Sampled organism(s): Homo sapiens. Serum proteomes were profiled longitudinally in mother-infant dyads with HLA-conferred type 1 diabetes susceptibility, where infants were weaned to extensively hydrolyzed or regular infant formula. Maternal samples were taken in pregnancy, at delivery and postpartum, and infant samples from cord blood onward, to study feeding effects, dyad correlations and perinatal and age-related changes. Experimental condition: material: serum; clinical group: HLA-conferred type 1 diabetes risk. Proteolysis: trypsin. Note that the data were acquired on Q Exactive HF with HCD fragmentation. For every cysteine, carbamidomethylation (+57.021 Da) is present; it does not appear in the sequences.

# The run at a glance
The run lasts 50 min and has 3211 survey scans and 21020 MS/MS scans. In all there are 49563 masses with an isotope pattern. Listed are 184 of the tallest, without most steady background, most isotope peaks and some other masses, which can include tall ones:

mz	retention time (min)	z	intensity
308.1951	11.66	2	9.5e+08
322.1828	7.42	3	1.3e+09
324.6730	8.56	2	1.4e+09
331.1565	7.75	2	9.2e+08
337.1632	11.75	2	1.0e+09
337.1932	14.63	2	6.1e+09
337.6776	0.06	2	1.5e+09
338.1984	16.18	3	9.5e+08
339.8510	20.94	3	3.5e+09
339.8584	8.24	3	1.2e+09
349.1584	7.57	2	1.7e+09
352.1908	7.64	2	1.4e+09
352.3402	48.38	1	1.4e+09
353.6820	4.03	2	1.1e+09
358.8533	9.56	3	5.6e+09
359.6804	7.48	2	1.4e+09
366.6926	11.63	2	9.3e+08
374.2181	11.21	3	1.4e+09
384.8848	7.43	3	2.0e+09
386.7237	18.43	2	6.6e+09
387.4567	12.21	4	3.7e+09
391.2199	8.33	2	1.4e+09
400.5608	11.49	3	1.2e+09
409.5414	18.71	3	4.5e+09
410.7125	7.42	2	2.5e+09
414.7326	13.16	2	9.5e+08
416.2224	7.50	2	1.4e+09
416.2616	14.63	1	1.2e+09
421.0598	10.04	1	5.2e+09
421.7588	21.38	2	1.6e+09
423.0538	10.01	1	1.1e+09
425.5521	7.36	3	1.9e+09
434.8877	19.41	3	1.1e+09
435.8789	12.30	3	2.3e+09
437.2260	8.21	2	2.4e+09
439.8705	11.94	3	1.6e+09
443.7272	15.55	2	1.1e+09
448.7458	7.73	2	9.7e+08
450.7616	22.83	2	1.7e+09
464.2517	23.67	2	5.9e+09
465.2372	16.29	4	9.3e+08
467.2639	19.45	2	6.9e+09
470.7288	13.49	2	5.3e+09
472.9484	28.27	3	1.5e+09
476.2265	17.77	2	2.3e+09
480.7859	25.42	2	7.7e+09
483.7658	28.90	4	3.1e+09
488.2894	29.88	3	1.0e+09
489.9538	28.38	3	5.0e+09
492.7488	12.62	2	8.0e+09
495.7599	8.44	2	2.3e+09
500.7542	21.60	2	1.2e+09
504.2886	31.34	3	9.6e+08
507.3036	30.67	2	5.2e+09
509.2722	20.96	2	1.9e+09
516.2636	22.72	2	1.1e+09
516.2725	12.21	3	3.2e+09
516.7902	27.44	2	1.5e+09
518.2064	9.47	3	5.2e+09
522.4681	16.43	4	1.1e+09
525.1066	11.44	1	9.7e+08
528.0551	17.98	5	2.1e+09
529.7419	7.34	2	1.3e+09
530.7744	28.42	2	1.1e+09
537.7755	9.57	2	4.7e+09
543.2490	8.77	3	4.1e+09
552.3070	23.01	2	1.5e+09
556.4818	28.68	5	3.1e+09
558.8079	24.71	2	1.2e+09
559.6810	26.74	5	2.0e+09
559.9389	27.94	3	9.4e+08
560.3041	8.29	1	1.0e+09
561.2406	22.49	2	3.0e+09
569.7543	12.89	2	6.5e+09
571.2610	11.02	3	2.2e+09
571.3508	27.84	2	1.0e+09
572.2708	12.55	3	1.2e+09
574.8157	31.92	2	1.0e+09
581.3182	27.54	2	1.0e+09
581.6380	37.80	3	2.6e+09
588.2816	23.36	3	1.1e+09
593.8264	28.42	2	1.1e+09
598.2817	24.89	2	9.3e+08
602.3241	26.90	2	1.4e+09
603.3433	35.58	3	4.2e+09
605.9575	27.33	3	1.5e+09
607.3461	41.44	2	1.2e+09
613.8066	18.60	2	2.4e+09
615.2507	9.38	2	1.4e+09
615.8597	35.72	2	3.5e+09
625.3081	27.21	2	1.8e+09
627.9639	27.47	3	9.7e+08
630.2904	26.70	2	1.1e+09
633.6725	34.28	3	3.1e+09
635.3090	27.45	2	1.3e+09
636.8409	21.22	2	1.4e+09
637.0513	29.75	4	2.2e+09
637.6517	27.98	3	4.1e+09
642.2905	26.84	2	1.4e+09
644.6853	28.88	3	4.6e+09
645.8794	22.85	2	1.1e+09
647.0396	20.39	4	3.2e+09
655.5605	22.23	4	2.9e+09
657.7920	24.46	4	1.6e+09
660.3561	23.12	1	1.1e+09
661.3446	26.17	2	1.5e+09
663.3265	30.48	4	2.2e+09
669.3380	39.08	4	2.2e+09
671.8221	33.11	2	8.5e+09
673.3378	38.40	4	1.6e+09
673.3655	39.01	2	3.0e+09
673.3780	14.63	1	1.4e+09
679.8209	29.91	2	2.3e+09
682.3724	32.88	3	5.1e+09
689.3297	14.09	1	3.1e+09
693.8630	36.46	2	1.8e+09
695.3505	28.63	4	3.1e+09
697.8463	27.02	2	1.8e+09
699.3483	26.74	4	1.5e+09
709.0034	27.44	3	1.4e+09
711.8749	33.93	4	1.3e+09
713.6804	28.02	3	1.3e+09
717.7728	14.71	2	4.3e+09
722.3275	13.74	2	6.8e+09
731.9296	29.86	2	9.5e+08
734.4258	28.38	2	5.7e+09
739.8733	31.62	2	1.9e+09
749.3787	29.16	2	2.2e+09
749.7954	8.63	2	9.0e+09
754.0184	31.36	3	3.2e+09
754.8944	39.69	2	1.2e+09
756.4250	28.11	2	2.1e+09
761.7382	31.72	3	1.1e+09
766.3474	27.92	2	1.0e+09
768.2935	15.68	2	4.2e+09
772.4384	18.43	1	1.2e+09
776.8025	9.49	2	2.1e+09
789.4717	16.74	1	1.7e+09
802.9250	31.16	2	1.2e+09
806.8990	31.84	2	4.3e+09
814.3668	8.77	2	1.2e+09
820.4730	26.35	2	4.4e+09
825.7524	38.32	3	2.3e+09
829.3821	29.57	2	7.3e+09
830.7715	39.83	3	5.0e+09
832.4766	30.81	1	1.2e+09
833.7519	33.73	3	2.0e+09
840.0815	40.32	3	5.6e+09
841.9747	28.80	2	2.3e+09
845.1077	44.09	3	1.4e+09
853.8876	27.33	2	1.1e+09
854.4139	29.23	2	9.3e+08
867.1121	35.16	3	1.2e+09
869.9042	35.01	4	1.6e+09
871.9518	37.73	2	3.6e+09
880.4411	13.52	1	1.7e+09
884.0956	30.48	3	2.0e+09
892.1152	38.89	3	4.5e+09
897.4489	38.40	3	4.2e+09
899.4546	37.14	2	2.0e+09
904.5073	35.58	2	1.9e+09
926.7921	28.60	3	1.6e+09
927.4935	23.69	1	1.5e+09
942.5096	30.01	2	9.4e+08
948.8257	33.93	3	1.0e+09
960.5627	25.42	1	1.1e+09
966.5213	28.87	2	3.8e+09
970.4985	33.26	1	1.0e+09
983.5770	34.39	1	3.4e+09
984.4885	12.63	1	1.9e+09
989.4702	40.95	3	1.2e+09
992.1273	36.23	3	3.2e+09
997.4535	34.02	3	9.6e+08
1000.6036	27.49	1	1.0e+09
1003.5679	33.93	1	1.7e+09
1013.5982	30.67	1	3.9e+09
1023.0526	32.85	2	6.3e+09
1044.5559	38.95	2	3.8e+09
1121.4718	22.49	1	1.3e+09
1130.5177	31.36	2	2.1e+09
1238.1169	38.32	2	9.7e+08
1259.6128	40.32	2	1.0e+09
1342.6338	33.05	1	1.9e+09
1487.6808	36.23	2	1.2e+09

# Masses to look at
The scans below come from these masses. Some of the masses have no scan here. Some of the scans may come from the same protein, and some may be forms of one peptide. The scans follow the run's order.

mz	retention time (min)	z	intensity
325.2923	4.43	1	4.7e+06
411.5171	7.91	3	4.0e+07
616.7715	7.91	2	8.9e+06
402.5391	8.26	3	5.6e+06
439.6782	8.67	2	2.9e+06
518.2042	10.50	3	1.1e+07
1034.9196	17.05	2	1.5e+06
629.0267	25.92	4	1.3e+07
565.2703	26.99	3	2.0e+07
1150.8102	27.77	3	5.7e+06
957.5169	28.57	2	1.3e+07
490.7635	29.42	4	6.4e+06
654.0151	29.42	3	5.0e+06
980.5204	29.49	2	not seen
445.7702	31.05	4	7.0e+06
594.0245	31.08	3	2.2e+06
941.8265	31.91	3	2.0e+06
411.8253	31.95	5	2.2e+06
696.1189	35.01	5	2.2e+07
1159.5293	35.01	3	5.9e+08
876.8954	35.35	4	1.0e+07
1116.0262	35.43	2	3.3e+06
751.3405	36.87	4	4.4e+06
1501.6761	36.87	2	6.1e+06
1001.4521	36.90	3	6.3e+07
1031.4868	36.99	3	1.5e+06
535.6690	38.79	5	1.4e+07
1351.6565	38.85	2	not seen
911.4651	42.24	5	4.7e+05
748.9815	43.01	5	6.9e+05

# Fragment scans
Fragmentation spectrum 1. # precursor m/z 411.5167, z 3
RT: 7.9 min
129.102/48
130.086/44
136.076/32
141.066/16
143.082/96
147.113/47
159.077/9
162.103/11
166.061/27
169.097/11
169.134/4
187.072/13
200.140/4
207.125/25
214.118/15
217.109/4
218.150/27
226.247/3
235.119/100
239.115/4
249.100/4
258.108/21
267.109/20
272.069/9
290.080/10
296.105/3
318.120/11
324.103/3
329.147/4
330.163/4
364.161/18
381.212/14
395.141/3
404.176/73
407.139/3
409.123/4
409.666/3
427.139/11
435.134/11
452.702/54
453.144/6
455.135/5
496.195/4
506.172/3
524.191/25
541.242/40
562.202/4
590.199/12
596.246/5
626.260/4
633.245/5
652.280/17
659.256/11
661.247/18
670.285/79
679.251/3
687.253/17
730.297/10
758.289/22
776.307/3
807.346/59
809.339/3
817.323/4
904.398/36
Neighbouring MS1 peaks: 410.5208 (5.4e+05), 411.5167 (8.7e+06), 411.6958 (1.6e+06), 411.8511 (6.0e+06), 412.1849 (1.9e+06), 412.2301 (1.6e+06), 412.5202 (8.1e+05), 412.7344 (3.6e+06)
Explained peaks:
y1 147.113
y2 218.150
y3 381.212
y4 541.242
y5 670.285
y6 807.346
y6(2+) 404.176
y7 904.398
y7(2+) 452.702
y9(3+) 364.161
b2 143.082
b3 214.118
b4 329.147
y1-H2O 129.102
y1-NH3 130.086
y2-H2O 200.140
y5-H2O 652.280
internal-AD-CO 159.077
internal-AD 187.072
internal-PH-CO 207.125
internal-PH 235.119
internal-HE-CO 239.115
internal-HE-H2O 249.100
internal-AAD 258.108
internal-HE 267.109
internal-EC-H2O 272.069
internal-EC 290.080
internal-CY-CO 296.105
internal-CY 324.103
internal-CYA 395.141
internal-HEC 427.139
internal-ECY-H2O 435.134
internal-ECY 453.144
internal-PHEC 524.191
internal-HECY 590.199
internal-PHECY 687.253
internal-PHECYA 758.289
imm(Y) 136.076
Peptide matches:
1. AAADPHECYAK - 0.99
From: Albumin (ALB, P02768)

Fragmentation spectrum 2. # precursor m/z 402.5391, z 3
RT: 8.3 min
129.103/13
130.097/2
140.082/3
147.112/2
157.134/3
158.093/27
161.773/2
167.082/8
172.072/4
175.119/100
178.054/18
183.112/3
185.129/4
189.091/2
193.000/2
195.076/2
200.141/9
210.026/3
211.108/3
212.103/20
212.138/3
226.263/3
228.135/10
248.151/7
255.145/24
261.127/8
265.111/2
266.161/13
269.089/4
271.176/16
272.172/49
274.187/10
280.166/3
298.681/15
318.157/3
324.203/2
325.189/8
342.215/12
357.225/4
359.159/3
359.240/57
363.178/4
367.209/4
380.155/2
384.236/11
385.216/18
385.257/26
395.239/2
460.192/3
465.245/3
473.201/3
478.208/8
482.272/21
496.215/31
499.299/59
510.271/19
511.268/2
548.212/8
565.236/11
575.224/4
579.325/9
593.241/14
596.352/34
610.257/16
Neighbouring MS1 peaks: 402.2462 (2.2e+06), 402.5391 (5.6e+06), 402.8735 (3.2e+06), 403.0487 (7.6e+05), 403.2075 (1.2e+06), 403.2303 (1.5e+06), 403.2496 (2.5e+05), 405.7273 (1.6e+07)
Explained peaks:
y1 175.119
y2 272.172
y3 385.257
y4 499.299
y5 596.352
y5(2+) 298.681
b2 266.161
b4 496.215
b5 610.257
y1-NH3 158.093
y2-NH3 255.145
y4-NH3 482.272
y5-NH3 579.325
b2-H2O 248.151
b3-H2O 363.178
b4-H2O 478.208
internal-NL-CO 200.141
internal-NP 212.103
internal-NL 228.135
internal-PNL 325.189
internal-KDD 359.159
internal-KDDN 473.201
Peptide matches:
1. HKDDNPNLPR - 0.99
From: Albumin (ALB, P02768)

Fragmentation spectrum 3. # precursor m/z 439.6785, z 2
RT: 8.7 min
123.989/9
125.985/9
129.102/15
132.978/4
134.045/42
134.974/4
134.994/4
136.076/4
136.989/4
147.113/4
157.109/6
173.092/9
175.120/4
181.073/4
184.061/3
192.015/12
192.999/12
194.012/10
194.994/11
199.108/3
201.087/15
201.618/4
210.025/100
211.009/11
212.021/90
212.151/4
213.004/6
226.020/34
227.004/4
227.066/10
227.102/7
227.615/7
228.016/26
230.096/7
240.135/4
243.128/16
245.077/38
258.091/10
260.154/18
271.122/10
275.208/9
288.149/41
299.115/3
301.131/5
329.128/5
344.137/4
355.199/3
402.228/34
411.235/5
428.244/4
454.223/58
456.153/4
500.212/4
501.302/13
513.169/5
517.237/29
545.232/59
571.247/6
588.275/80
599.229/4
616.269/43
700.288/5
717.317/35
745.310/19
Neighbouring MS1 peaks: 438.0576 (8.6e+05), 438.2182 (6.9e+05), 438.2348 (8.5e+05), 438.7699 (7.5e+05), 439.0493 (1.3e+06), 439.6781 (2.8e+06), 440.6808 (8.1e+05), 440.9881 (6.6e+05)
Explained peaks:
y1 134.045
b2 288.149
b4 545.232
b5 616.269
b6 745.310
y2-H2O 245.077
b2-NH3 271.122
a2 260.154
a4 517.237
a5 588.275
a6 717.317
internal-PCA 329.128
Peptide matches:
1. RMPCAED - 0.90
From: Albumin (ALB, P02768)

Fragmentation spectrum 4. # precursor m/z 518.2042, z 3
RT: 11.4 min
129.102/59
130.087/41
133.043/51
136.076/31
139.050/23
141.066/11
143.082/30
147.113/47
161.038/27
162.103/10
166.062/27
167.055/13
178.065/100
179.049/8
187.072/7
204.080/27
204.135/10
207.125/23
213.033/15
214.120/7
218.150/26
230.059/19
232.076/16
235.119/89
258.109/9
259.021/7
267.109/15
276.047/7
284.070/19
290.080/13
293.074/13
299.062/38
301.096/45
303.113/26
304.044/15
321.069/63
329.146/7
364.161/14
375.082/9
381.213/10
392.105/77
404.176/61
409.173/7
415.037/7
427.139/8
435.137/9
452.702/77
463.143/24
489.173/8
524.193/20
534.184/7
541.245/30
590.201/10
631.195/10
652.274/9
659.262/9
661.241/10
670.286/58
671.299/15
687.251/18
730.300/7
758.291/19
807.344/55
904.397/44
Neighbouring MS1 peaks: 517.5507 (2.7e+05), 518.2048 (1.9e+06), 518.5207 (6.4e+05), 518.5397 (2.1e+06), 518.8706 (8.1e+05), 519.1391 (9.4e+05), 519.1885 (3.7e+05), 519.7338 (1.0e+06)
Against scan 1, the neutral mass is about 320.06 Da heavier. The peaks in common include that scan's y2, y3, y4, y5, y6, y6(2+), y7 and y7(2+). Moved by the same mass: that scan's b2 to 463.143 (b4 here), b3 to 534.184 (b5 here).
Explained peaks:
y1 147.113
y2 218.150
y3 381.213
y4 541.245
y5 670.286
y6 807.344
y6(2+) 404.176
y7 904.397
y7(2+) 452.702
b2 321.069
b3 392.105
b4 463.143
b5 534.184
y1-H2O 129.102
y1-NH3 130.087
y5-H2O 652.274
b6-H2O 631.195
a1 133.043
a2 293.074
internal-AA 143.082
internal-AD 187.072
internal-CA-CO 204.080
internal-PH-CO 207.125
internal-AAA 214.120
internal-CA 232.076
internal-PH 235.119
internal-AAD 258.109
internal-HE 267.109
internal-EC 290.080
internal-CAA 303.113
internal-AAAD 329.146
internal-PHE 364.161
internal-HEC 427.139
internal-PHEC 524.193
internal-HECY 590.201
internal-PHECY 687.251
internal-PHECYA 758.291
imm(Y) 136.076
Peptide matches:
1. CCAAADPHECYAK - 0.99
From: Albumin (ALB, P02768)

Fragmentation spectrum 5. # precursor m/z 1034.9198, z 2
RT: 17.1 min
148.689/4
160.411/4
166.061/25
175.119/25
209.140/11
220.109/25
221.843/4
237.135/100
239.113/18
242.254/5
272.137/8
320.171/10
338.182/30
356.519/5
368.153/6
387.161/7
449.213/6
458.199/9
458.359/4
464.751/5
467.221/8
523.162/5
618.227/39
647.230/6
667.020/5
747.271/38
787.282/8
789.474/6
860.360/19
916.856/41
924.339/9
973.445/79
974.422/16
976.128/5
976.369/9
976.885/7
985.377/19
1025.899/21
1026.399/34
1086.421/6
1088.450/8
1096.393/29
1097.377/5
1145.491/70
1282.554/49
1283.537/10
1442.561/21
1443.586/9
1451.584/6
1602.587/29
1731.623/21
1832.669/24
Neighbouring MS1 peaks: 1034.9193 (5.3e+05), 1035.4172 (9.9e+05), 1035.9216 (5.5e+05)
Explained peaks:
y1 175.119
y2 272.137
y3 387.161
y4 458.199
y5 618.227
y6 747.271
y7 860.360
y8 973.445
y9 1088.450
y10 1145.491
y11 1282.554
y12 1442.561
y13 1602.587
y14 1731.623
y15 1832.669
y15(2+) 916.856
y16(2+) 985.377
b2 237.135
b3 338.182
b4 467.221
b6 787.282
b7 924.339
b9 1096.393
b12 1451.584
y16-H2O(2+) 976.369
y16-NH3(2+) 976.885
b3-H2O 320.171
b4-H2O 449.213
a2 209.140
prec-H2O(2+) 1025.899
prec-NH3(2+) 1026.399
internal-HT 239.113
internal-HTE 368.153
Peptide matches:
1. VHTECCHGDLLECADD[Dehydrated]R - 0.75
2. VHTECCHGDLLECAD[Dehydrated]DR - 0.10
These differ only in where the modification sits.
From: Albumin (ALB, P02768)

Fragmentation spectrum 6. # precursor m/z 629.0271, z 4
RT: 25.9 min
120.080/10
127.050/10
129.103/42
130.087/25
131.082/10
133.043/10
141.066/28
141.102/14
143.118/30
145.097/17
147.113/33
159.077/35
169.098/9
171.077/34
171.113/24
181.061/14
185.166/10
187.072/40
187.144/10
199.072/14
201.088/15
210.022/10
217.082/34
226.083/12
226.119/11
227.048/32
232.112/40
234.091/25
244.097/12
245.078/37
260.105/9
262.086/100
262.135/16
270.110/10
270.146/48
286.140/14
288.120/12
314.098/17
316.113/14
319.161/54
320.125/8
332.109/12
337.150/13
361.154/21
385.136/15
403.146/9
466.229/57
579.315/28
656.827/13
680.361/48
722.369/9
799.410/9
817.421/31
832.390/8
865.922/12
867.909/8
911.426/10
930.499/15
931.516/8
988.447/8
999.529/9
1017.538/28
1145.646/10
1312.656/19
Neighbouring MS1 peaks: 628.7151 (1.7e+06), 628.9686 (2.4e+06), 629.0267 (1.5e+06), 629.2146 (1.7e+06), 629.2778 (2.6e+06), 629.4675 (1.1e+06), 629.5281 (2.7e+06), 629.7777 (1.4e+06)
Explained peaks: -
Peptide matches: unknown

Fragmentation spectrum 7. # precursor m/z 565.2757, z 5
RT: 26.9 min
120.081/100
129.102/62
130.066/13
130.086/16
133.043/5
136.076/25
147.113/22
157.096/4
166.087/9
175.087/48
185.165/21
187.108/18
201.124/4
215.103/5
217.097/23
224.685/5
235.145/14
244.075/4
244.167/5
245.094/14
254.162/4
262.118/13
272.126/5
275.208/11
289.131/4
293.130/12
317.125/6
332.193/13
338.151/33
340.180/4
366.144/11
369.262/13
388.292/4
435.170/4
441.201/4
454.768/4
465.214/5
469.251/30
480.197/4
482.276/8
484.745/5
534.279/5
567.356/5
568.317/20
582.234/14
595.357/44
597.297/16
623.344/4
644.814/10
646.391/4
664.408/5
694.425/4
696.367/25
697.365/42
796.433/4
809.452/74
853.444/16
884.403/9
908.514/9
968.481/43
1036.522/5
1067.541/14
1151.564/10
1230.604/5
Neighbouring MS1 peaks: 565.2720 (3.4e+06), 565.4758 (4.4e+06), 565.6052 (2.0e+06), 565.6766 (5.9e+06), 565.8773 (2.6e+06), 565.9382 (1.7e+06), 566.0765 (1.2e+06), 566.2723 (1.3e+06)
Explained peaks:
y1 147.113
y2 275.208
y3 388.292
y5 664.408
y8 1036.522
y9 1151.564
y10(2+) 644.814
y14(2+) 884.403
b3 369.262
b5 595.357
b6 694.425
b7 809.452
b8 908.514
b8(2+) 454.768
y1-H2O 129.102
y1-NH3 130.086
y5-H2O 646.391
a2 185.165
internal-PEVD 441.201
internal-VRPE 482.276
imm(F) 120.081
imm(C(cam)) 133.043
Peptide matches:
1. LVRPEVDVM[Oxidation]CTAFHDNEET[Formyl]FLKK - 0.85
From: Albumin (ALB, P02768)

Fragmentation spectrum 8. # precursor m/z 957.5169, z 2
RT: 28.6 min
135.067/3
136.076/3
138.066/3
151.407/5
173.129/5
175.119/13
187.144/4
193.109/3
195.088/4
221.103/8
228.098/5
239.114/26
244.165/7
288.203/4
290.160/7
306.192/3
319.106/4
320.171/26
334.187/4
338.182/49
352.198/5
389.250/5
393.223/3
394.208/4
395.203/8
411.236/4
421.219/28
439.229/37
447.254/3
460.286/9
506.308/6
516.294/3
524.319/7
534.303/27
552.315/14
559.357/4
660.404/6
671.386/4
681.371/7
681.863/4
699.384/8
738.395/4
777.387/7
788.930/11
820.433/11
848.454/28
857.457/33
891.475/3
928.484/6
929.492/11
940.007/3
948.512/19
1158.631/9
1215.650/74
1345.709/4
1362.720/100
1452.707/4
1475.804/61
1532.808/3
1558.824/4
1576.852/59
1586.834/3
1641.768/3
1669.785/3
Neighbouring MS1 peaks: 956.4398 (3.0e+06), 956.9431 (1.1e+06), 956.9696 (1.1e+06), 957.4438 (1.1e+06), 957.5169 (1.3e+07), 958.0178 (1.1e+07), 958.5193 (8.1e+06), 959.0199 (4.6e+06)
Explained peaks:
y1 175.119
y2 288.203
y3 389.250
y4 460.286
y5 559.357
y6 660.404
y7 820.433
y10 1158.631
y11 1215.650
y12 1362.720
y12(2+) 681.863
y13 1475.804
y14 1576.852
y14(2+) 788.930
y15(2+) 857.457
b3 338.182
b4 439.229
b5 552.315
b6 699.384
y15-H2O(2+) 848.454
b3-H2O 320.171
b4-H2O 421.219
b5-H2O 534.303
b6-H2O 681.371
a2 173.129
a4 411.236
a5 524.319
a6 671.386
prec-H2O(2+) 948.512
internal-HT-H2O 221.103
internal-HT 239.114
internal-LHT-H2O 334.187
internal-LHT 352.198
Peptide matches:
1. SLHTLFGD[Dehydrated]KLCTVATLR - 0.85
From: Albumin (ALB, P02768)

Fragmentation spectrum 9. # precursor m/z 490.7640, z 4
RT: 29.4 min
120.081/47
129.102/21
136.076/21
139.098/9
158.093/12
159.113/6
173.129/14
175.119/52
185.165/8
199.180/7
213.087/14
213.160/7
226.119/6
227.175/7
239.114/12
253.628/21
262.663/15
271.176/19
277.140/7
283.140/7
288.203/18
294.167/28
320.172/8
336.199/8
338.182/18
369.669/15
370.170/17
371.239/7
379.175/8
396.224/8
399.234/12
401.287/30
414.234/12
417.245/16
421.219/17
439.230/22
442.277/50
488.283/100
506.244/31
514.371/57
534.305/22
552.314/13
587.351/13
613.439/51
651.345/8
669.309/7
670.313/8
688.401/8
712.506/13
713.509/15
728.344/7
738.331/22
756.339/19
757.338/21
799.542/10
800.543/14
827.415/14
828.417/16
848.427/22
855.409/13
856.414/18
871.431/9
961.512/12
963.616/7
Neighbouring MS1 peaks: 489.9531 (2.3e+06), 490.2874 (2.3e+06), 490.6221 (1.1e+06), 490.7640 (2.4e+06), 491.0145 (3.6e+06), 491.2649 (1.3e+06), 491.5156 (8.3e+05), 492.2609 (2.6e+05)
Against scan 8, this peptide measures about 46.01 Da heavier. Recurring here: scan 8's b3, b4, b5, y1 and y2.
Explained peaks:
y1 175.119
y2 288.203
y3 417.245
y4 488.283
y5 587.351
y6 688.401
y7 848.427
y8 961.512
y11(3+) 421.219
b3 338.182
b4 439.230
b5 552.314
b8 871.431
y1-NH3 158.093
y2-NH3 271.176
y3-H2O 399.234
b3-H2O 320.172
b5-H2O 534.305
a2 173.129
internal-HT 239.114
internal-GDKL 414.234
imm(F) 120.081
Peptide matches:
1. SLHTLFGDKLCTVAT[Formyl]LR - 0.90
From: Albumin (ALB, P02768)

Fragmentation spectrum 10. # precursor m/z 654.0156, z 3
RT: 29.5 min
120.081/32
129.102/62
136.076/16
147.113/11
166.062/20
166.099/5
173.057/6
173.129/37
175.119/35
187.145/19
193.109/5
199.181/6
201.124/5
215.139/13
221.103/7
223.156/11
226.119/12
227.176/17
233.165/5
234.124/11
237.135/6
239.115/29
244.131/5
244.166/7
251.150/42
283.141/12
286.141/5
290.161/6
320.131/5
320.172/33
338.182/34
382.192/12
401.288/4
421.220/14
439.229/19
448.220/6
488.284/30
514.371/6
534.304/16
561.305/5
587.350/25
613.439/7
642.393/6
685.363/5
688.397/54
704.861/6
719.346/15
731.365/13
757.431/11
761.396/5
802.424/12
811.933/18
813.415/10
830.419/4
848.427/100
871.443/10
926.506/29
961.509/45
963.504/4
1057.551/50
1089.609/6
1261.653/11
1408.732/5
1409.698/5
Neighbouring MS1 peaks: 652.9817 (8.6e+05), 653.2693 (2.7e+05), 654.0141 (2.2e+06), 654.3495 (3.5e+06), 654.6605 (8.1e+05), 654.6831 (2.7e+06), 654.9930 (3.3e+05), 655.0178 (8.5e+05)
The same neutral mass as scan 9, at another charge and at about the same time. The peaks in common include that scan's b4, b8, y1, y4, y5, y6, y7 and y8.
Explained peaks:
y1 175.119
y4 488.284
y5 587.350
y6 688.397
y7 848.427
y8 961.509
y9 1089.609
y11 1261.653
y12 1408.732
y12(2+) 704.861
y13(2+) 761.396
y14(2+) 811.933
b2 201.124
b3 338.182
b4 439.229
b8 871.443
y7-H2O 830.419
b3-H2O 320.172
b4-H2O 421.220
b5-H2O 534.304
a2 173.129
internal-GD 173.057
internal-TL-CO 187.145
internal-TL 215.139
internal-HT-H2O 221.103
internal-LH-CO 223.156
internal-HT 239.115
internal-DK 244.131
internal-LH 251.150
internal-FGDK 448.220
imm(F) 120.081
Peptide matches:
1. SLHTLFGDKLCTVAT[Formyl]LR - 0.85
From: Albumin (ALB, P02768)

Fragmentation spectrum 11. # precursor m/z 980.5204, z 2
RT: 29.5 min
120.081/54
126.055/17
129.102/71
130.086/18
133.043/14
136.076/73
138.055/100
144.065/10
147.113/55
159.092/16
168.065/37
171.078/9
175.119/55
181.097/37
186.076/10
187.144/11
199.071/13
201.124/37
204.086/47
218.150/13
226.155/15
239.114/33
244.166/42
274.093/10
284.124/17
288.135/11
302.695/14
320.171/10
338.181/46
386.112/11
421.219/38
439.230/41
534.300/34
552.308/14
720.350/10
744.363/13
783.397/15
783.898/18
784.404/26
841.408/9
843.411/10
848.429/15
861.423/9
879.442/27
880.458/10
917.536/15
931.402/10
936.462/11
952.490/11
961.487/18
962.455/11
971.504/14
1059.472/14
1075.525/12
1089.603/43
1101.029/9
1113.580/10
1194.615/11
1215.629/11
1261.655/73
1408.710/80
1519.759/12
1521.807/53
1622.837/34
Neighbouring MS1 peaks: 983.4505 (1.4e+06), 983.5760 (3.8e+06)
Explained peaks:
y1 175.119
y7 848.429
y9 1089.603
y11 1261.655
y12 1408.710
y13 1521.807
y14 1622.837
y15(2+) 880.458
b2 201.124
b3 338.181
b4 439.230
b5 552.308
b3-H2O 320.171
b4-H2O 421.219
b5-H2O 534.300
prec-H2O(2+) 971.504
imm(F) 120.081
imm(C(cam)) 133.043
Peptide matches:
1. SLHTLFGDKLCT[Formyl]VATLR - 0.45
2. SLHTLFGDKLCTVAT[Formyl]LR - 0.40
These differ only in where the modification sits.
From: Albumin (ALB, P02768)

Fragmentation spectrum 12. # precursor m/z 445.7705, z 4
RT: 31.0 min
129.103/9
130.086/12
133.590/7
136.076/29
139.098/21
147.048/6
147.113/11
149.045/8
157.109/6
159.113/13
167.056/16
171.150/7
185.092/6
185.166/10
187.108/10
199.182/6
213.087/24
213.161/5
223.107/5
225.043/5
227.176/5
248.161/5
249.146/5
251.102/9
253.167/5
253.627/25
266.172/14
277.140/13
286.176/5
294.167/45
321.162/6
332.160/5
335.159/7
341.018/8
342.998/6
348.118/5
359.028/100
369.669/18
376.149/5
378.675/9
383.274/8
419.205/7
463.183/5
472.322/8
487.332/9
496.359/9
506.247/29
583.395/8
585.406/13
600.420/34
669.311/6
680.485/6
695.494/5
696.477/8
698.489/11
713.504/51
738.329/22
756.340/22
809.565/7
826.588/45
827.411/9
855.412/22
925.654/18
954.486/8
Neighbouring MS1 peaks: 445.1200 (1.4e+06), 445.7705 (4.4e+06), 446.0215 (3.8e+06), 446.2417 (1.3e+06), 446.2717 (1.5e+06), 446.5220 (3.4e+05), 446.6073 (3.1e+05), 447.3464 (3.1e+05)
Explained peaks:
y1 147.113
y4 487.332
y5 600.420
y6 713.504
y7 826.588
y8 925.654
b2 294.167
b4 506.247
b4(2+) 253.627
b5 669.311
b5(2+) 335.159
b6 756.340
b6(2+) 378.675
b7 855.412
b8 954.486
y1-H2O 129.103
y1-NH3 130.086
y5-NH3 583.395
y6-NH3 696.477
y7-NH3 809.565
b2-NH3 277.140
b3-H2O(2+) 187.108
b6-H2O 738.329
b6-H2O(2+) 369.669
b7-H2O(2+) 419.205
a2 266.172
a7 827.411
internal-PD-CO 185.092
internal-VL-CO 185.166
internal-LL-CO 199.182
internal-PD 213.087
internal-VL 213.161
internal-YS-CO 223.107
internal-LL 227.176
internal-YS 251.102
internal-SVV 286.176
internal-PDY 376.149
internal-LLR 383.274
internal-PDYS 463.183
internal-LLLR 496.359
imm(Y) 136.076
Peptide matches:
1. RHPDYSVVLLLRLAK - 0.99
From: Albumin (ALB, P02768)

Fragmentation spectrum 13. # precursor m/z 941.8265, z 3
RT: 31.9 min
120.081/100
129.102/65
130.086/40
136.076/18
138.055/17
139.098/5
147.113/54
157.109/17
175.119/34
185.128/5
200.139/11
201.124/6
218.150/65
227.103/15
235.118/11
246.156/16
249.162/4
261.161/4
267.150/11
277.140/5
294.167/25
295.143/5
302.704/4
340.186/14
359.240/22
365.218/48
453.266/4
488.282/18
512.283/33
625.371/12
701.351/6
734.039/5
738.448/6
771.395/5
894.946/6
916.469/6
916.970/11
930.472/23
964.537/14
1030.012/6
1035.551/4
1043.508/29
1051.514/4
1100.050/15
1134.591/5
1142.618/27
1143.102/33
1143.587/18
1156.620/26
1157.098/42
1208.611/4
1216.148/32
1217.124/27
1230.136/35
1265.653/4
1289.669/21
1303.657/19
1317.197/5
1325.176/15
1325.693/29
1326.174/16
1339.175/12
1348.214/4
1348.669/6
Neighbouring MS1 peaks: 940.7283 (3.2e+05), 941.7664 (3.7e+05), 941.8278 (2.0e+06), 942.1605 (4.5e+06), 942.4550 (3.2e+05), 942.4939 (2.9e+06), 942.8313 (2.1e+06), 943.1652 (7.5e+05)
Explained peaks:
y1 147.113
y2 218.150
y3 365.218
y4 512.283
y5 625.371
y6 738.448
y8 964.537
b13(2+) 894.946
b14(2+) 930.472
b16(2+) 1043.508
b17(2+) 1100.050
b19(2+) 1230.136
b20(2+) 1303.657
b21(2+) 1339.175
y1-H2O 129.102
y1-NH3 130.086
y2-H2O 200.139
y2-NH3 201.124
y20-NH3(2+) 1265.653
a2 249.162
internal-IA 185.128
internal-PE 227.103
internal-LF 261.161
internal-FF-CO 267.150
internal-RH 294.167
internal-FF 295.143
internal-PEL 340.186
imm(F) 120.081
imm(Y) 136.076
Peptide matches:
1. YLYEIARRHP[Oxidation]YFYAPELLFFAK - 0.20
2. YLYEIARRH[Oxidation]PYFYAPELLFFAK - 0.15
These differ only in where the modification sits.
From: Albumin (ALB, P02768), if the peptide is right

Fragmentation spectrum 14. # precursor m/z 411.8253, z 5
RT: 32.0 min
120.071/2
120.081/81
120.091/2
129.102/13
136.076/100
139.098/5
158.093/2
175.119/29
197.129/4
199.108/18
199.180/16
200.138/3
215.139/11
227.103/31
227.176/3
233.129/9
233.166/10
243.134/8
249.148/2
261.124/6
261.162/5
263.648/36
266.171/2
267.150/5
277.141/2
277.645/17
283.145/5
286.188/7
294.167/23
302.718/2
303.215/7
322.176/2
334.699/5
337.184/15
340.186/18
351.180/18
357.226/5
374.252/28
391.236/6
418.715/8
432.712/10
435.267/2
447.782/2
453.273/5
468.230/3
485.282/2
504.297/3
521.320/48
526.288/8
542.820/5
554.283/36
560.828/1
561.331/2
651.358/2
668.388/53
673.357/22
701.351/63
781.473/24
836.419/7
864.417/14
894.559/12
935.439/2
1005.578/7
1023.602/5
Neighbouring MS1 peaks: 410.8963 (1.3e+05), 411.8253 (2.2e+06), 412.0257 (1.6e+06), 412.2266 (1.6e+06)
Explained peaks:
y1 175.119
y2 303.215
y3 374.252
y4 521.320
y4(2+) 261.162
y5 668.388
y5(2+) 334.699
y6 781.473
y6(2+) 391.236
y7 894.559
y7(2+) 447.782
y8 1023.602
y9(2+) 560.828
b2 294.167
b4 554.283
b4(2+) 277.645
b5 701.351
b5(2+) 351.180
b6 864.417
b6(2+) 432.712
b7(2+) 468.230
y1-NH3 158.093
y2-NH3 286.188
y3-NH3 357.226
y4-NH3 504.297
y5-NH3 651.358
y8-H2O 1005.578
b2-NH3 277.141
a2 266.171
a4 526.288
a5 673.357
a6 836.419
internal-PE-CO 199.108
internal-LL-CO 199.180
internal-AK 200.138
internal-EL-CO 215.139
internal-PE 227.103
internal-LL 227.176
internal-PY-CO 233.129
internal-EL 243.134
internal-PY 261.124
internal-PEL-H2O 322.176
internal-PEL 340.186
internal-PELL 453.273
imm(F) 120.081
imm(Y) 136.076
y9(2+) iso1 561.331
Peptide matches:
1. RHPYFYAPELLFFAKR - 0.99
From: Albumin (ALB, P02768)

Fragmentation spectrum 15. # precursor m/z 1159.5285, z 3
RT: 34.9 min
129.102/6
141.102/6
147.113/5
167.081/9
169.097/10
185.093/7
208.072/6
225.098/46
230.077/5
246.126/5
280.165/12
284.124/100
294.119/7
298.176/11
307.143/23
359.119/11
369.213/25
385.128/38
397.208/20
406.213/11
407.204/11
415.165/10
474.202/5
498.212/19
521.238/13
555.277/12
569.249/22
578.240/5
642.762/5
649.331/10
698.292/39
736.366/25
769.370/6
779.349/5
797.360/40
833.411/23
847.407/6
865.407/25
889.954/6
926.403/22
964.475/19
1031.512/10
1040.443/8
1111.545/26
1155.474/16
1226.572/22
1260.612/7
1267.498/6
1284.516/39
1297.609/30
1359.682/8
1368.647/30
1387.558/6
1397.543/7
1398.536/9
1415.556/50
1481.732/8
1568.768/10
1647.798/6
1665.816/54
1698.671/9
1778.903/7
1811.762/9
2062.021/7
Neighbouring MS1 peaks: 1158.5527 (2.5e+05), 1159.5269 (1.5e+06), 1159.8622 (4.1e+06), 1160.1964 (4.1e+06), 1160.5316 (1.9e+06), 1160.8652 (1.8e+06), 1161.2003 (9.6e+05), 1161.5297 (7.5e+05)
Explained peaks:
y1 147.113
y2 307.143
y3 406.213
y4 521.238
y5 649.331
y6 736.366
y7 865.407
y8 964.475
y9 1111.545
y10 1226.572
y11 1297.609
y12 1368.647
y13 1481.732
y14 1568.768
y15 1665.816
y15(2+) 833.411
y16 1778.903
y16(2+) 889.954
y19 2062.021
y19(2+) 1031.512
b2 225.098
b3 385.128
b4 498.212
b5 569.249
b6 698.292
b7 797.360
b8 926.403
b9 1040.443
b10 1155.474
b10(2+) 578.240
b11 1284.516
b11(2+) 642.762
b12 1415.556
b15 1698.671
b16 1811.762
y1-H2O 129.102
y15-H2O 1647.798
b7-H2O 779.349
b11-NH3 1267.498
b12-H2O 1397.543
b12-NH3 1398.536
a7 769.370
a12 1387.558
internal-PA-CO 141.102
internal-PS-H2O 167.081
internal-PA 169.097
internal-PS 185.093
internal-ND 230.077
internal-LPS-H2O 280.165
internal-PAD 284.124
internal-LPS 298.176
internal-END 359.119
internal-PSLA 369.213
internal-PADL 397.208
internal-MPAD 415.165
internal-CIAE 474.202
internal-PSLAAD 555.277
Peptide matches:
1. SHCIAEVENDEMPADLPSLAADFVESKDVCK - 0.99
From: Albumin (ALB, P02768)

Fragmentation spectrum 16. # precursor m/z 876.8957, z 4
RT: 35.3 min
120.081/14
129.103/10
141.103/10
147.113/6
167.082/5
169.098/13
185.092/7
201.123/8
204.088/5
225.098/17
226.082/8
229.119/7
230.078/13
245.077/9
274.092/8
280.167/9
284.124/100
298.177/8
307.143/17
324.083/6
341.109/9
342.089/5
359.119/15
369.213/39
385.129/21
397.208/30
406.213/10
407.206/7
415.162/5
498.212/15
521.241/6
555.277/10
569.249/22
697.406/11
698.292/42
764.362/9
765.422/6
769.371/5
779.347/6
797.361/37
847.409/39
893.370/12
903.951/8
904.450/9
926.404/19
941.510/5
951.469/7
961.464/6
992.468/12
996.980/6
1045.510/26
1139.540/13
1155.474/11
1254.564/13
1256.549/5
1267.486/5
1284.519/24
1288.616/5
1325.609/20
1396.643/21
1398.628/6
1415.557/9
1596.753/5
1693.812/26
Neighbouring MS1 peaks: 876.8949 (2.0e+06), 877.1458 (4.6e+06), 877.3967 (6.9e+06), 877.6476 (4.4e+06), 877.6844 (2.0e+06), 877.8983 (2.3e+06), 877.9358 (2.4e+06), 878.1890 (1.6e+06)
Against scan 15, the neutral mass is about 27.99 Da heavier. The peaks in common include that scan's b8, b10, b11, b12, y1, y2, y3 and y4. Moved by the same mass: scan 15's y6 to 764.362, y8 to 992.468, y9 to 1139.540, y10 to 1254.564, y11 to 1325.609.
Explained peaks:
y1 147.113
y2 307.143
y3 406.213
y4 521.241
y6 764.362
y8 992.468
y9 1139.540
y10 1254.564
y11 1325.609
y12 1396.643
y14 1596.753
y15 1693.812
y15(2+) 847.409
y16(2+) 903.951
y17(2+) 961.464
y18(2+) 996.980
y19(2+) 1045.510
b2 225.098
b3 385.129
b4 498.212
b5 569.249
b6 698.292
b7 797.361
b8 926.404
b10 1155.474
b11 1284.519
b12 1415.557
y1-H2O 129.103
b7-H2O 779.347
b11-NH3 1267.486
a7 769.371
internal-PA-CO 141.103
internal-PS-H2O 167.082
internal-PA 169.098
internal-PS 185.092
internal-SL 201.123
internal-EV 229.119
internal-ND 230.078
internal-DE 245.077
internal-LPS-H2O 280.167
internal-PAD 284.124
internal-LPS 298.177
internal-END-H2O 341.109
internal-END 359.119
internal-PSLA 369.213
internal-PADL 397.208
internal-MPAD 415.162
internal-PSLAAD 555.277
imm(F) 120.081
y16(2+) iso1 904.450
Peptide matches:
1. SHCIAEVENDEMPADLPSLAADFVES[Formyl]KDVCK - 0.90
From: Albumin (ALB, P02768)

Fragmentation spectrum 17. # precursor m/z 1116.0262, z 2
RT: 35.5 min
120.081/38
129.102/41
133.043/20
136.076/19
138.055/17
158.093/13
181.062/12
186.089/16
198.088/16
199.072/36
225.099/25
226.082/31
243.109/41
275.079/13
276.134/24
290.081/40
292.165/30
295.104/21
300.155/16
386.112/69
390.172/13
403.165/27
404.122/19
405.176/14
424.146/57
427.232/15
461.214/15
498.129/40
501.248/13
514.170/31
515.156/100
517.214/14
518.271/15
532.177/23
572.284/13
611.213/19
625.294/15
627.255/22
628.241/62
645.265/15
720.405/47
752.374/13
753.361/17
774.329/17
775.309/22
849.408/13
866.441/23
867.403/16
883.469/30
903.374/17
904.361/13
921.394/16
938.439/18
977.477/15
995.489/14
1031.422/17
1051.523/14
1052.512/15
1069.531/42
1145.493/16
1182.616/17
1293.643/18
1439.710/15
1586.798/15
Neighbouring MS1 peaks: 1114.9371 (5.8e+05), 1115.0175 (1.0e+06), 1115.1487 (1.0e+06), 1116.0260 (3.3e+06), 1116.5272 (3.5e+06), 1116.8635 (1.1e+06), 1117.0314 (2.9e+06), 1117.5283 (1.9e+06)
Explained peaks:
y6 720.405
y7 883.469
y9 1069.531
y10 1182.616
y12 1439.710
y13 1586.798
b2 243.109
b4 532.177
b5 645.265
y3-NH3 300.155
y4-H2O 427.232
y7-NH3 866.441
y8-NH3 995.489
y9-H2O 1051.523
y9-NH3 1052.512
y11-NH3 1293.643
b2-H2O 225.099
b2-NH3 226.082
b3-NH3 386.112
b4-H2O 514.170
b4-NH3 515.156
b5-H2O 627.255
b5-NH3 628.241
b6-H2O 774.329
b6-NH3 775.309
b7-H2O 903.374
b7-NH3 904.361
b8-H2O 1031.422
b9-NH3 1145.493
internal-NA-CO 158.093
internal-NA 186.089
internal-NC 275.079
internal-FQ 276.134
internal-CE 290.081
internal-YK 292.165
internal-CEL 403.165
internal-NCE 404.122
internal-FEQ 405.176
internal-FQNA 461.214
internal-KFQN 518.271
imm(F) 120.081
imm(C(cam)) 133.043
imm(Y) 136.076
Peptide matches:
1. QNCELFEQLGEYKFQNAL - 0.99
From: Albumin (ALB, P02768)

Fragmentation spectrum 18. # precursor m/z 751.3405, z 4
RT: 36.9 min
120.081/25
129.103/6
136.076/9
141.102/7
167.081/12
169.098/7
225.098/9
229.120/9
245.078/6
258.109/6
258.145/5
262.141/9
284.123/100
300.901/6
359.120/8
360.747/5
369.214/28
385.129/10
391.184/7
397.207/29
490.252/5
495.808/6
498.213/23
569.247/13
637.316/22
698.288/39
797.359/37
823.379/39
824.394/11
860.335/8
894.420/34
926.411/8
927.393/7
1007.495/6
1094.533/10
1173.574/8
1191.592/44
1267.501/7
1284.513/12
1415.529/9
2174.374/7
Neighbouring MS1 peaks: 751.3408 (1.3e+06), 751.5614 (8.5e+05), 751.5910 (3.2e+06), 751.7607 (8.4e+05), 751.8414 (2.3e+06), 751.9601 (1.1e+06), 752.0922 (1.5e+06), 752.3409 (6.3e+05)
Compared with scan 16, the neutral mass is about 502.22 Da lighter. Recurring here: that scan's b3, b4, b5, b6, b7, b8, b11 and b12. Shifted by that mass: that scan's y6 to 262.141 (y2 here), y8 to 490.252 (y4 here), y9 to 637.316 (y5 here), y11 to 823.379 (y7 here), y12 to 894.420 (y8 here).
Explained peaks:
y2 262.141
y3 391.184
y4 490.252
y5 637.316
y7 823.379
y8 894.420
y9 1007.495
y10 1094.533
y11 1191.592
b2 225.098
b3 385.129
b4 498.213
b5 569.247
b6 698.288
b7 797.359
b8 926.411
b11 1284.513
b12 1415.529
y1-H2O 129.103
y11-H2O 1173.574
b11-NH3 1267.501
internal-PA-CO 141.102
internal-PA 169.098
internal-EV 229.120
internal-DE 245.078
internal-AAD 258.109
internal-PAD 284.123
internal-END 359.120
internal-PSLA 369.214
internal-PADL 397.207
imm(F) 120.081
Peptide matches:
1. SHCIAEVENDEMPADLPSLAADFVES[Formyl]K - 0.90
From: Albumin (ALB, P02768)

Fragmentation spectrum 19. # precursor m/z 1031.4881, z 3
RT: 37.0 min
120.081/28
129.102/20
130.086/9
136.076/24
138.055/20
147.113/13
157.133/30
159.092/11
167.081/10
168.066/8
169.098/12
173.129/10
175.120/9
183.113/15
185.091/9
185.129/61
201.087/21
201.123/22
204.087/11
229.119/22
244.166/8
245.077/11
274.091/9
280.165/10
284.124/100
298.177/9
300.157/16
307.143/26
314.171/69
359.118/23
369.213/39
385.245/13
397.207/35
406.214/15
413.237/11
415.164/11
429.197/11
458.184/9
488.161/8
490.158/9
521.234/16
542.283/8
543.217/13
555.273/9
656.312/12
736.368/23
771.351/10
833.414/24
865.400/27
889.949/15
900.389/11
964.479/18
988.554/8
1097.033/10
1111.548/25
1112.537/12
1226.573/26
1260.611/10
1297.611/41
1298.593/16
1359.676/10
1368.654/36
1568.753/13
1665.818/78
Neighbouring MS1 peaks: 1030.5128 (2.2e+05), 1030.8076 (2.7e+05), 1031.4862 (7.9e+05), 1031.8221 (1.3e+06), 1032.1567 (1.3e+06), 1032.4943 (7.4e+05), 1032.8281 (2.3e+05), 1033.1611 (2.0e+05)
Relative to scan 15, the neutral mass is about 384.12 Da lighter. The peaks in common include scan 15's y9, y10, y11, y12, y14, y15, y15(2+) and y16(2+). Shifted by that mass: that scan's b5 to 185.129 (b2 here), b6 to 314.171 (b3 here), b7 to 413.237 (b4 here), b8 to 542.283 (b5 here), b10 to 771.351 (b7 here).
Explained peaks:
y1 147.113
y2 307.143
y3 406.214
y4 521.234
y6 736.368
y7 865.400
y8 964.479
y9 1111.548
y10 1226.573
y11 1297.611
y12 1368.654
y14 1568.753
y15 1665.818
y15(2+) 833.414
y16(2+) 889.949
y20(2+) 1097.033
b2 185.129
b3 314.171
b4 413.237
b5 542.283
b7 771.351
b8 900.389
y1-H2O 129.102
y1-NH3 130.086
a2 157.133
a4 385.245
internal-PS-H2O 167.081
internal-PA 169.098
internal-SL-CO 173.129
internal-SL-H2O 183.113
internal-PS 185.091
internal-AE 201.087
internal-SL 201.123
internal-EV 229.119
internal-DE 245.077
internal-LPS-H2O 280.165
internal-PAD 284.124
internal-LPS 298.177
internal-AEV 300.157
internal-END 359.118
internal-PSLA 369.213
internal-PADL 397.207
internal-MPAD 415.164
internal-AEVE 429.197
internal-ENDE 488.161
internal-NDEM 490.158
internal-PSLAAD 555.273
imm(F) 120.081
Peptide matches:
1. IAEVENDEMPADLPSLAADFVESKDVCK - 0.99
From: Albumin (ALB, P02768)

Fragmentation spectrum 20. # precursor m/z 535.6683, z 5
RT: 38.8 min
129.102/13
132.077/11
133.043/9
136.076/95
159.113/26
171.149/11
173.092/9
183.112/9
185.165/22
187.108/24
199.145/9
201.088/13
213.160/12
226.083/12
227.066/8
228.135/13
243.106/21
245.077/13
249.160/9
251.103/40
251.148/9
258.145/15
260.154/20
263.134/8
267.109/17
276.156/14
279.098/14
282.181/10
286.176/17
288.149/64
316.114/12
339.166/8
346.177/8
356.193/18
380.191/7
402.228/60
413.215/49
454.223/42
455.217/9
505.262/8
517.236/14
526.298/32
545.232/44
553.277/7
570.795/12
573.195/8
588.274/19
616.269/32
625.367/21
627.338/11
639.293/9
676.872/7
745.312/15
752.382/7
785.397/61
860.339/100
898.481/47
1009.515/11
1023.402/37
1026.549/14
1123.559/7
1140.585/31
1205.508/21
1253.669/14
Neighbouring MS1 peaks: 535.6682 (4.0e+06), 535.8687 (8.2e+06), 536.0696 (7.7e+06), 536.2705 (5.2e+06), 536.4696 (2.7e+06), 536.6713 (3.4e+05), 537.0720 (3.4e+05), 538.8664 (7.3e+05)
Against scan 3, this peptide measures about 1795.96 Da heavier. Shared peaks include scan 3's b2, b4, b5 and b6.
Explained peaks:
y2 276.156
y3 413.215
y4 526.298
y5 625.367
y6 785.397
y7 898.481
y8 1026.549
y9 1140.585
y9(2+) 570.795
y10 1253.669
y10(2+) 627.338
y11(2+) 676.872
b2 288.149
b4 545.232
b5 616.269
b6 745.312
b7 860.339
b8 1023.402
y1-H2O 129.102
y2-H2O 258.145
y8-NH3 1009.515
y8-NH3(2+) 505.262
y9-NH3 1123.559
b10-H2O 1205.508
a2 260.154
a4 517.236
a5 588.274
internal-SV-CO 159.113
internal-VV-CO 171.149
internal-AE-CO 173.092
internal-VL-CO 185.165
internal-SV 187.108
internal-VV 199.145
internal-AE 201.088
internal-VL 213.160
internal-ED-H2O 227.066
internal-LN 228.135
internal-NQ 243.106
internal-ED 245.077
internal-DY-CO 251.103
internal-LH 251.148
internal-HE 267.109
internal-DY 279.098
internal-SVV 286.176
internal-AED 316.114
internal-LNQ 356.193
internal-LHE 380.191
internal-PCAED 573.195
imm(C(cam)) 133.043
imm(Y) 136.076
Peptide matches:
1. RMPCAEDYLSVVLNQLCVLHEK - 0.99
From: Albumin (ALB, P02768)

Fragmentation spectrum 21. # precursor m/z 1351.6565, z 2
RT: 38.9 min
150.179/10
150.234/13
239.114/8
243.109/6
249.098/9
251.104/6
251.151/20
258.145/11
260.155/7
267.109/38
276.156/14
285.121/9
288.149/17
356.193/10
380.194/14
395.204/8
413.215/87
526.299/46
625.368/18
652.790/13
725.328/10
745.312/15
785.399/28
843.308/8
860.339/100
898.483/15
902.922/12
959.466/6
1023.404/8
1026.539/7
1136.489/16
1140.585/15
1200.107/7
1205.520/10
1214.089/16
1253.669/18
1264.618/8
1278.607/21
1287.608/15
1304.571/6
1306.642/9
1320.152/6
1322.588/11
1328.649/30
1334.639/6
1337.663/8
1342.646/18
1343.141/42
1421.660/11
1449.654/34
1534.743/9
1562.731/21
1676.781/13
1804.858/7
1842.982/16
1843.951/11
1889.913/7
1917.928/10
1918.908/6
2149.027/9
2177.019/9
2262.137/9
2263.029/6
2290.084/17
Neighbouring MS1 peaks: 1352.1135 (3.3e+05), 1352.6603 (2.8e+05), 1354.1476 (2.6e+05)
Explained peaks: -
Peptide matches: no reliable match

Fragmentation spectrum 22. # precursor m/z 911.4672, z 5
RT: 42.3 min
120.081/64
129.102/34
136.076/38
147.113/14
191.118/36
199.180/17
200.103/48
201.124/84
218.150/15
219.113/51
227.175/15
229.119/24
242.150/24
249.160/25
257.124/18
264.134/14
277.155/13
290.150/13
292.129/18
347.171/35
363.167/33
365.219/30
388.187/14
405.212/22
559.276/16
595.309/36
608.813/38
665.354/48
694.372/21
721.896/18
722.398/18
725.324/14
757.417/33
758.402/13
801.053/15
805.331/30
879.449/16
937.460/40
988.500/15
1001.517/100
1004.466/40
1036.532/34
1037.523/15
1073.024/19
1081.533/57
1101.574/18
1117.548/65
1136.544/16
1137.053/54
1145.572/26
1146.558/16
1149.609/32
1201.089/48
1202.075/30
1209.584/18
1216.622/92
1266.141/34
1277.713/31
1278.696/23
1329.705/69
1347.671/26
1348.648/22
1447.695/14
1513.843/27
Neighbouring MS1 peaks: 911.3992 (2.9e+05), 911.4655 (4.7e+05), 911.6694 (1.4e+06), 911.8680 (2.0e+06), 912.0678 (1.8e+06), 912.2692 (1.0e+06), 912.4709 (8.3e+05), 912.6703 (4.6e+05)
Explained peaks:
y1 147.113
y2 218.150
y3 365.219
y5 595.309
y6 694.372
y8 937.460
y9 1036.532
y10 1149.609
y11 1277.713
y15(2+) 879.449
y17(2+) 1001.517
y18(2+) 1081.533
y19(2+) 1145.572
y20(2+) 1209.584
y21(2+) 1266.141
y22(2+) 1347.671
b2 229.119
b7 805.331
b9 1004.466
b10 1117.548
b10(2+) 559.276
b11 1216.622
b11(2+) 608.813
b12 1329.705
b12(2+) 665.354
b13(2+) 721.896
b14 1513.843
b14(2+) 757.417
y1-H2O 129.102
y18-NH3(2+) 1073.024
y19-H2O(2+) 1136.544
y19-NH3(2+) 1137.053
y20-NH3(2+) 1201.089
a2 201.124
internal-AF-CO 191.118
internal-LI-CO 199.180
internal-AQ 200.103
internal-AF 219.113
internal-LI 227.175
internal-LQ 242.150
internal-YL-CO 249.160
internal-QQ 257.124
internal-QY-CO 264.134
internal-YL 277.155
internal-AFA 290.150
internal-QY 292.129
internal-FAQ 347.171
internal-AQY 363.167
internal-QYL 405.212
internal-PFEDHV 725.324
imm(F) 120.081
imm(Y) 136.076
b13(2+) iso1 722.398
Peptide matches:
1. DLGEENFKALVLIAFAQYLQQCPFEDHVKLVNEVTEFAK - 0.99
From: Albumin (ALB, P02768)

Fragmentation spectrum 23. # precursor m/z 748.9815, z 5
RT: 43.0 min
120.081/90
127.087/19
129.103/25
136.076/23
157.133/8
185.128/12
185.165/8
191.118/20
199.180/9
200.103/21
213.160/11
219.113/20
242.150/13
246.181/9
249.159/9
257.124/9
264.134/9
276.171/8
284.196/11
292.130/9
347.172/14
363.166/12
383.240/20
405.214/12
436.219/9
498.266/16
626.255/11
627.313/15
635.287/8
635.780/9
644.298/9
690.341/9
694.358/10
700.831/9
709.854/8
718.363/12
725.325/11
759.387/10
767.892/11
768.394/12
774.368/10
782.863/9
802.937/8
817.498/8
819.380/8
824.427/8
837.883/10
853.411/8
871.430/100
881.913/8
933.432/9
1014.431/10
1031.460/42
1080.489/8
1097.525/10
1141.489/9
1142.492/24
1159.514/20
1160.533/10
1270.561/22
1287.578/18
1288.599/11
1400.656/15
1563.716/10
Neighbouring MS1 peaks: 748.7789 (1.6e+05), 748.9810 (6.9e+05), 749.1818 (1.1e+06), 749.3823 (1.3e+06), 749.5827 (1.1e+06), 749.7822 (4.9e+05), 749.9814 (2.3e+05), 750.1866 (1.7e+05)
Explained peaks:
y2 246.181
y3 383.240
y4 498.266
y5 627.313
y6 774.368
y7 871.430
y7(2+) 436.219
y8 1031.460
y9 1159.514
y10 1287.578
y10(2+) 644.298
y11 1400.656
y11(2+) 700.831
y12 1563.716
y14(2+) 881.913
b2 276.171
b6 690.341
b7 819.380
b8 933.432
b9 1080.489
b12(2+) 718.363
b13(2+) 767.892
b14(2+) 824.427
y1-H2O 129.103
y7-H2O 853.411
y8-NH3 1014.431
y9-H2O 1141.489
y9-NH3 1142.492
y10-NH3 1270.561
y10-H2O(2+) 635.287
y10-NH3(2+) 635.780
y13-NH3(2+) 837.883
b12-NH3(2+) 709.854
b13-NH3(2+) 759.387
internal-AL-CO 157.133
internal-AL 185.128
internal-LV-CO 185.165
internal-AF-CO 191.118
internal-AQ 200.103
internal-LV 213.160
internal-AF 219.113
internal-LQ 242.150
internal-QQ 257.124
internal-QY-CO 264.134
internal-ALV 284.196
internal-QY 292.130
internal-FAQ 347.172
internal-AQY 363.166
internal-QYL 405.214
internal-PFEDH 626.255
internal-PFEDHV 725.325
imm(F) 120.081
imm(Y) 136.076
b13(2+) iso1 768.394
Peptide matches:
1. FKDLGEENFK[Carbamyl]ALVLIAFAQYLQQCPFEDHVK - 0.90
From: Albumin (ALB, P02768)

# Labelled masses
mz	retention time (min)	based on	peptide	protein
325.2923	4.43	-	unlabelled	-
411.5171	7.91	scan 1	AAADPHECYAK	ALB
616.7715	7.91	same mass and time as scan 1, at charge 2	AAADPHECYAK	ALB
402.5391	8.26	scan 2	HKDDNPNLPR	ALB
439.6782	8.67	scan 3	RMPCAED	ALB
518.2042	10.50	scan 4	CCAAADPHECYAK	ALB
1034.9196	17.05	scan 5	VHTECCHGDLLECADD[Dehydrated]R (site uncertain)	ALB
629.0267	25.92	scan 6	unlabelled	-
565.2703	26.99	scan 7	LVRPEVDVM[Oxidation]CTAFHDNEET[Formyl]FLKK	ALB
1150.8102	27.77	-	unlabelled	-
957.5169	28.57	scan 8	SLHTLFGD[Dehydrated]KLCTVATLR	ALB
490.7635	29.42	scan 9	SLHTLFGDKLCTVAT[Formyl]LR	ALB
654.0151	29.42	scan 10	SLHTLFGDKLCTVAT[Formyl]LR	ALB
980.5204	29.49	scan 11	SLHTLFGDKLCT[Formyl]VATLR (site uncertain)	ALB
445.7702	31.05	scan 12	RHPDYSVVLLLRLAK	ALB
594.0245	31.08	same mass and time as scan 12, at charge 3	RHPDYSVVLLLRLAK	ALB
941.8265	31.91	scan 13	YLYEIARRHP[Oxidation]YFYAPELLFFAK (only a guess)	ALB, if the peptide is right
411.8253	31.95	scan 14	RHPYFYAPELLFFAKR	ALB
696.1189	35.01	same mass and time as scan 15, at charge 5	SHCIAEVENDEMPADLPSLAADFVESKDVCK	ALB
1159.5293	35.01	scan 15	SHCIAEVENDEMPADLPSLAADFVESKDVCK	ALB
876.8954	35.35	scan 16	SHCIAEVENDEMPADLPSLAADFVES[Formyl]KDVCK	ALB
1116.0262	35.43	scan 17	QNCELFEQLGEYKFQNAL	ALB
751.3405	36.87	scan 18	SHCIAEVENDEMPADLPSLAADFVES[Formyl]K	ALB
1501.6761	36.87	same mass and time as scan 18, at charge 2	SHCIAEVENDEMPADLPSLAADFVES[Formyl]K	ALB
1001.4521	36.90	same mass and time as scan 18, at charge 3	SHCIAEVENDEMPADLPSLAADFVES[Formyl]K	ALB
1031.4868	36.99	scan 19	IAEVENDEMPADLPSLAADFVESKDVCK	ALB
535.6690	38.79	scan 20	RMPCAEDYLSVVLNQLCVLHEK	ALB
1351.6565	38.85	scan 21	unlabelled	-
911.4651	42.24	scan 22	DLGEENFKALVLIAFAQYLQQCPFEDHVKLVNEVTEFAK	ALB
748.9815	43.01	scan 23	FKDLGEENFK[Carbamyl]ALVLIAFAQYLQQCPFEDHVK	ALB

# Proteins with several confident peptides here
- Scans 1, 2, 3, 4, 5, 7, 8, 9, 10, 11, 12, 14, 15, 16, 17, 18, 19, 20, 22 and 23: 16 peptides of Albumin (ALB, P02768). These scans cover residues 35-75, 89-105, 129-161, 169-184, 265-281, 311-341, 361-375, 384-396, 414-431 and 469-490 of its 609 residues. Scan 13 may belong here too.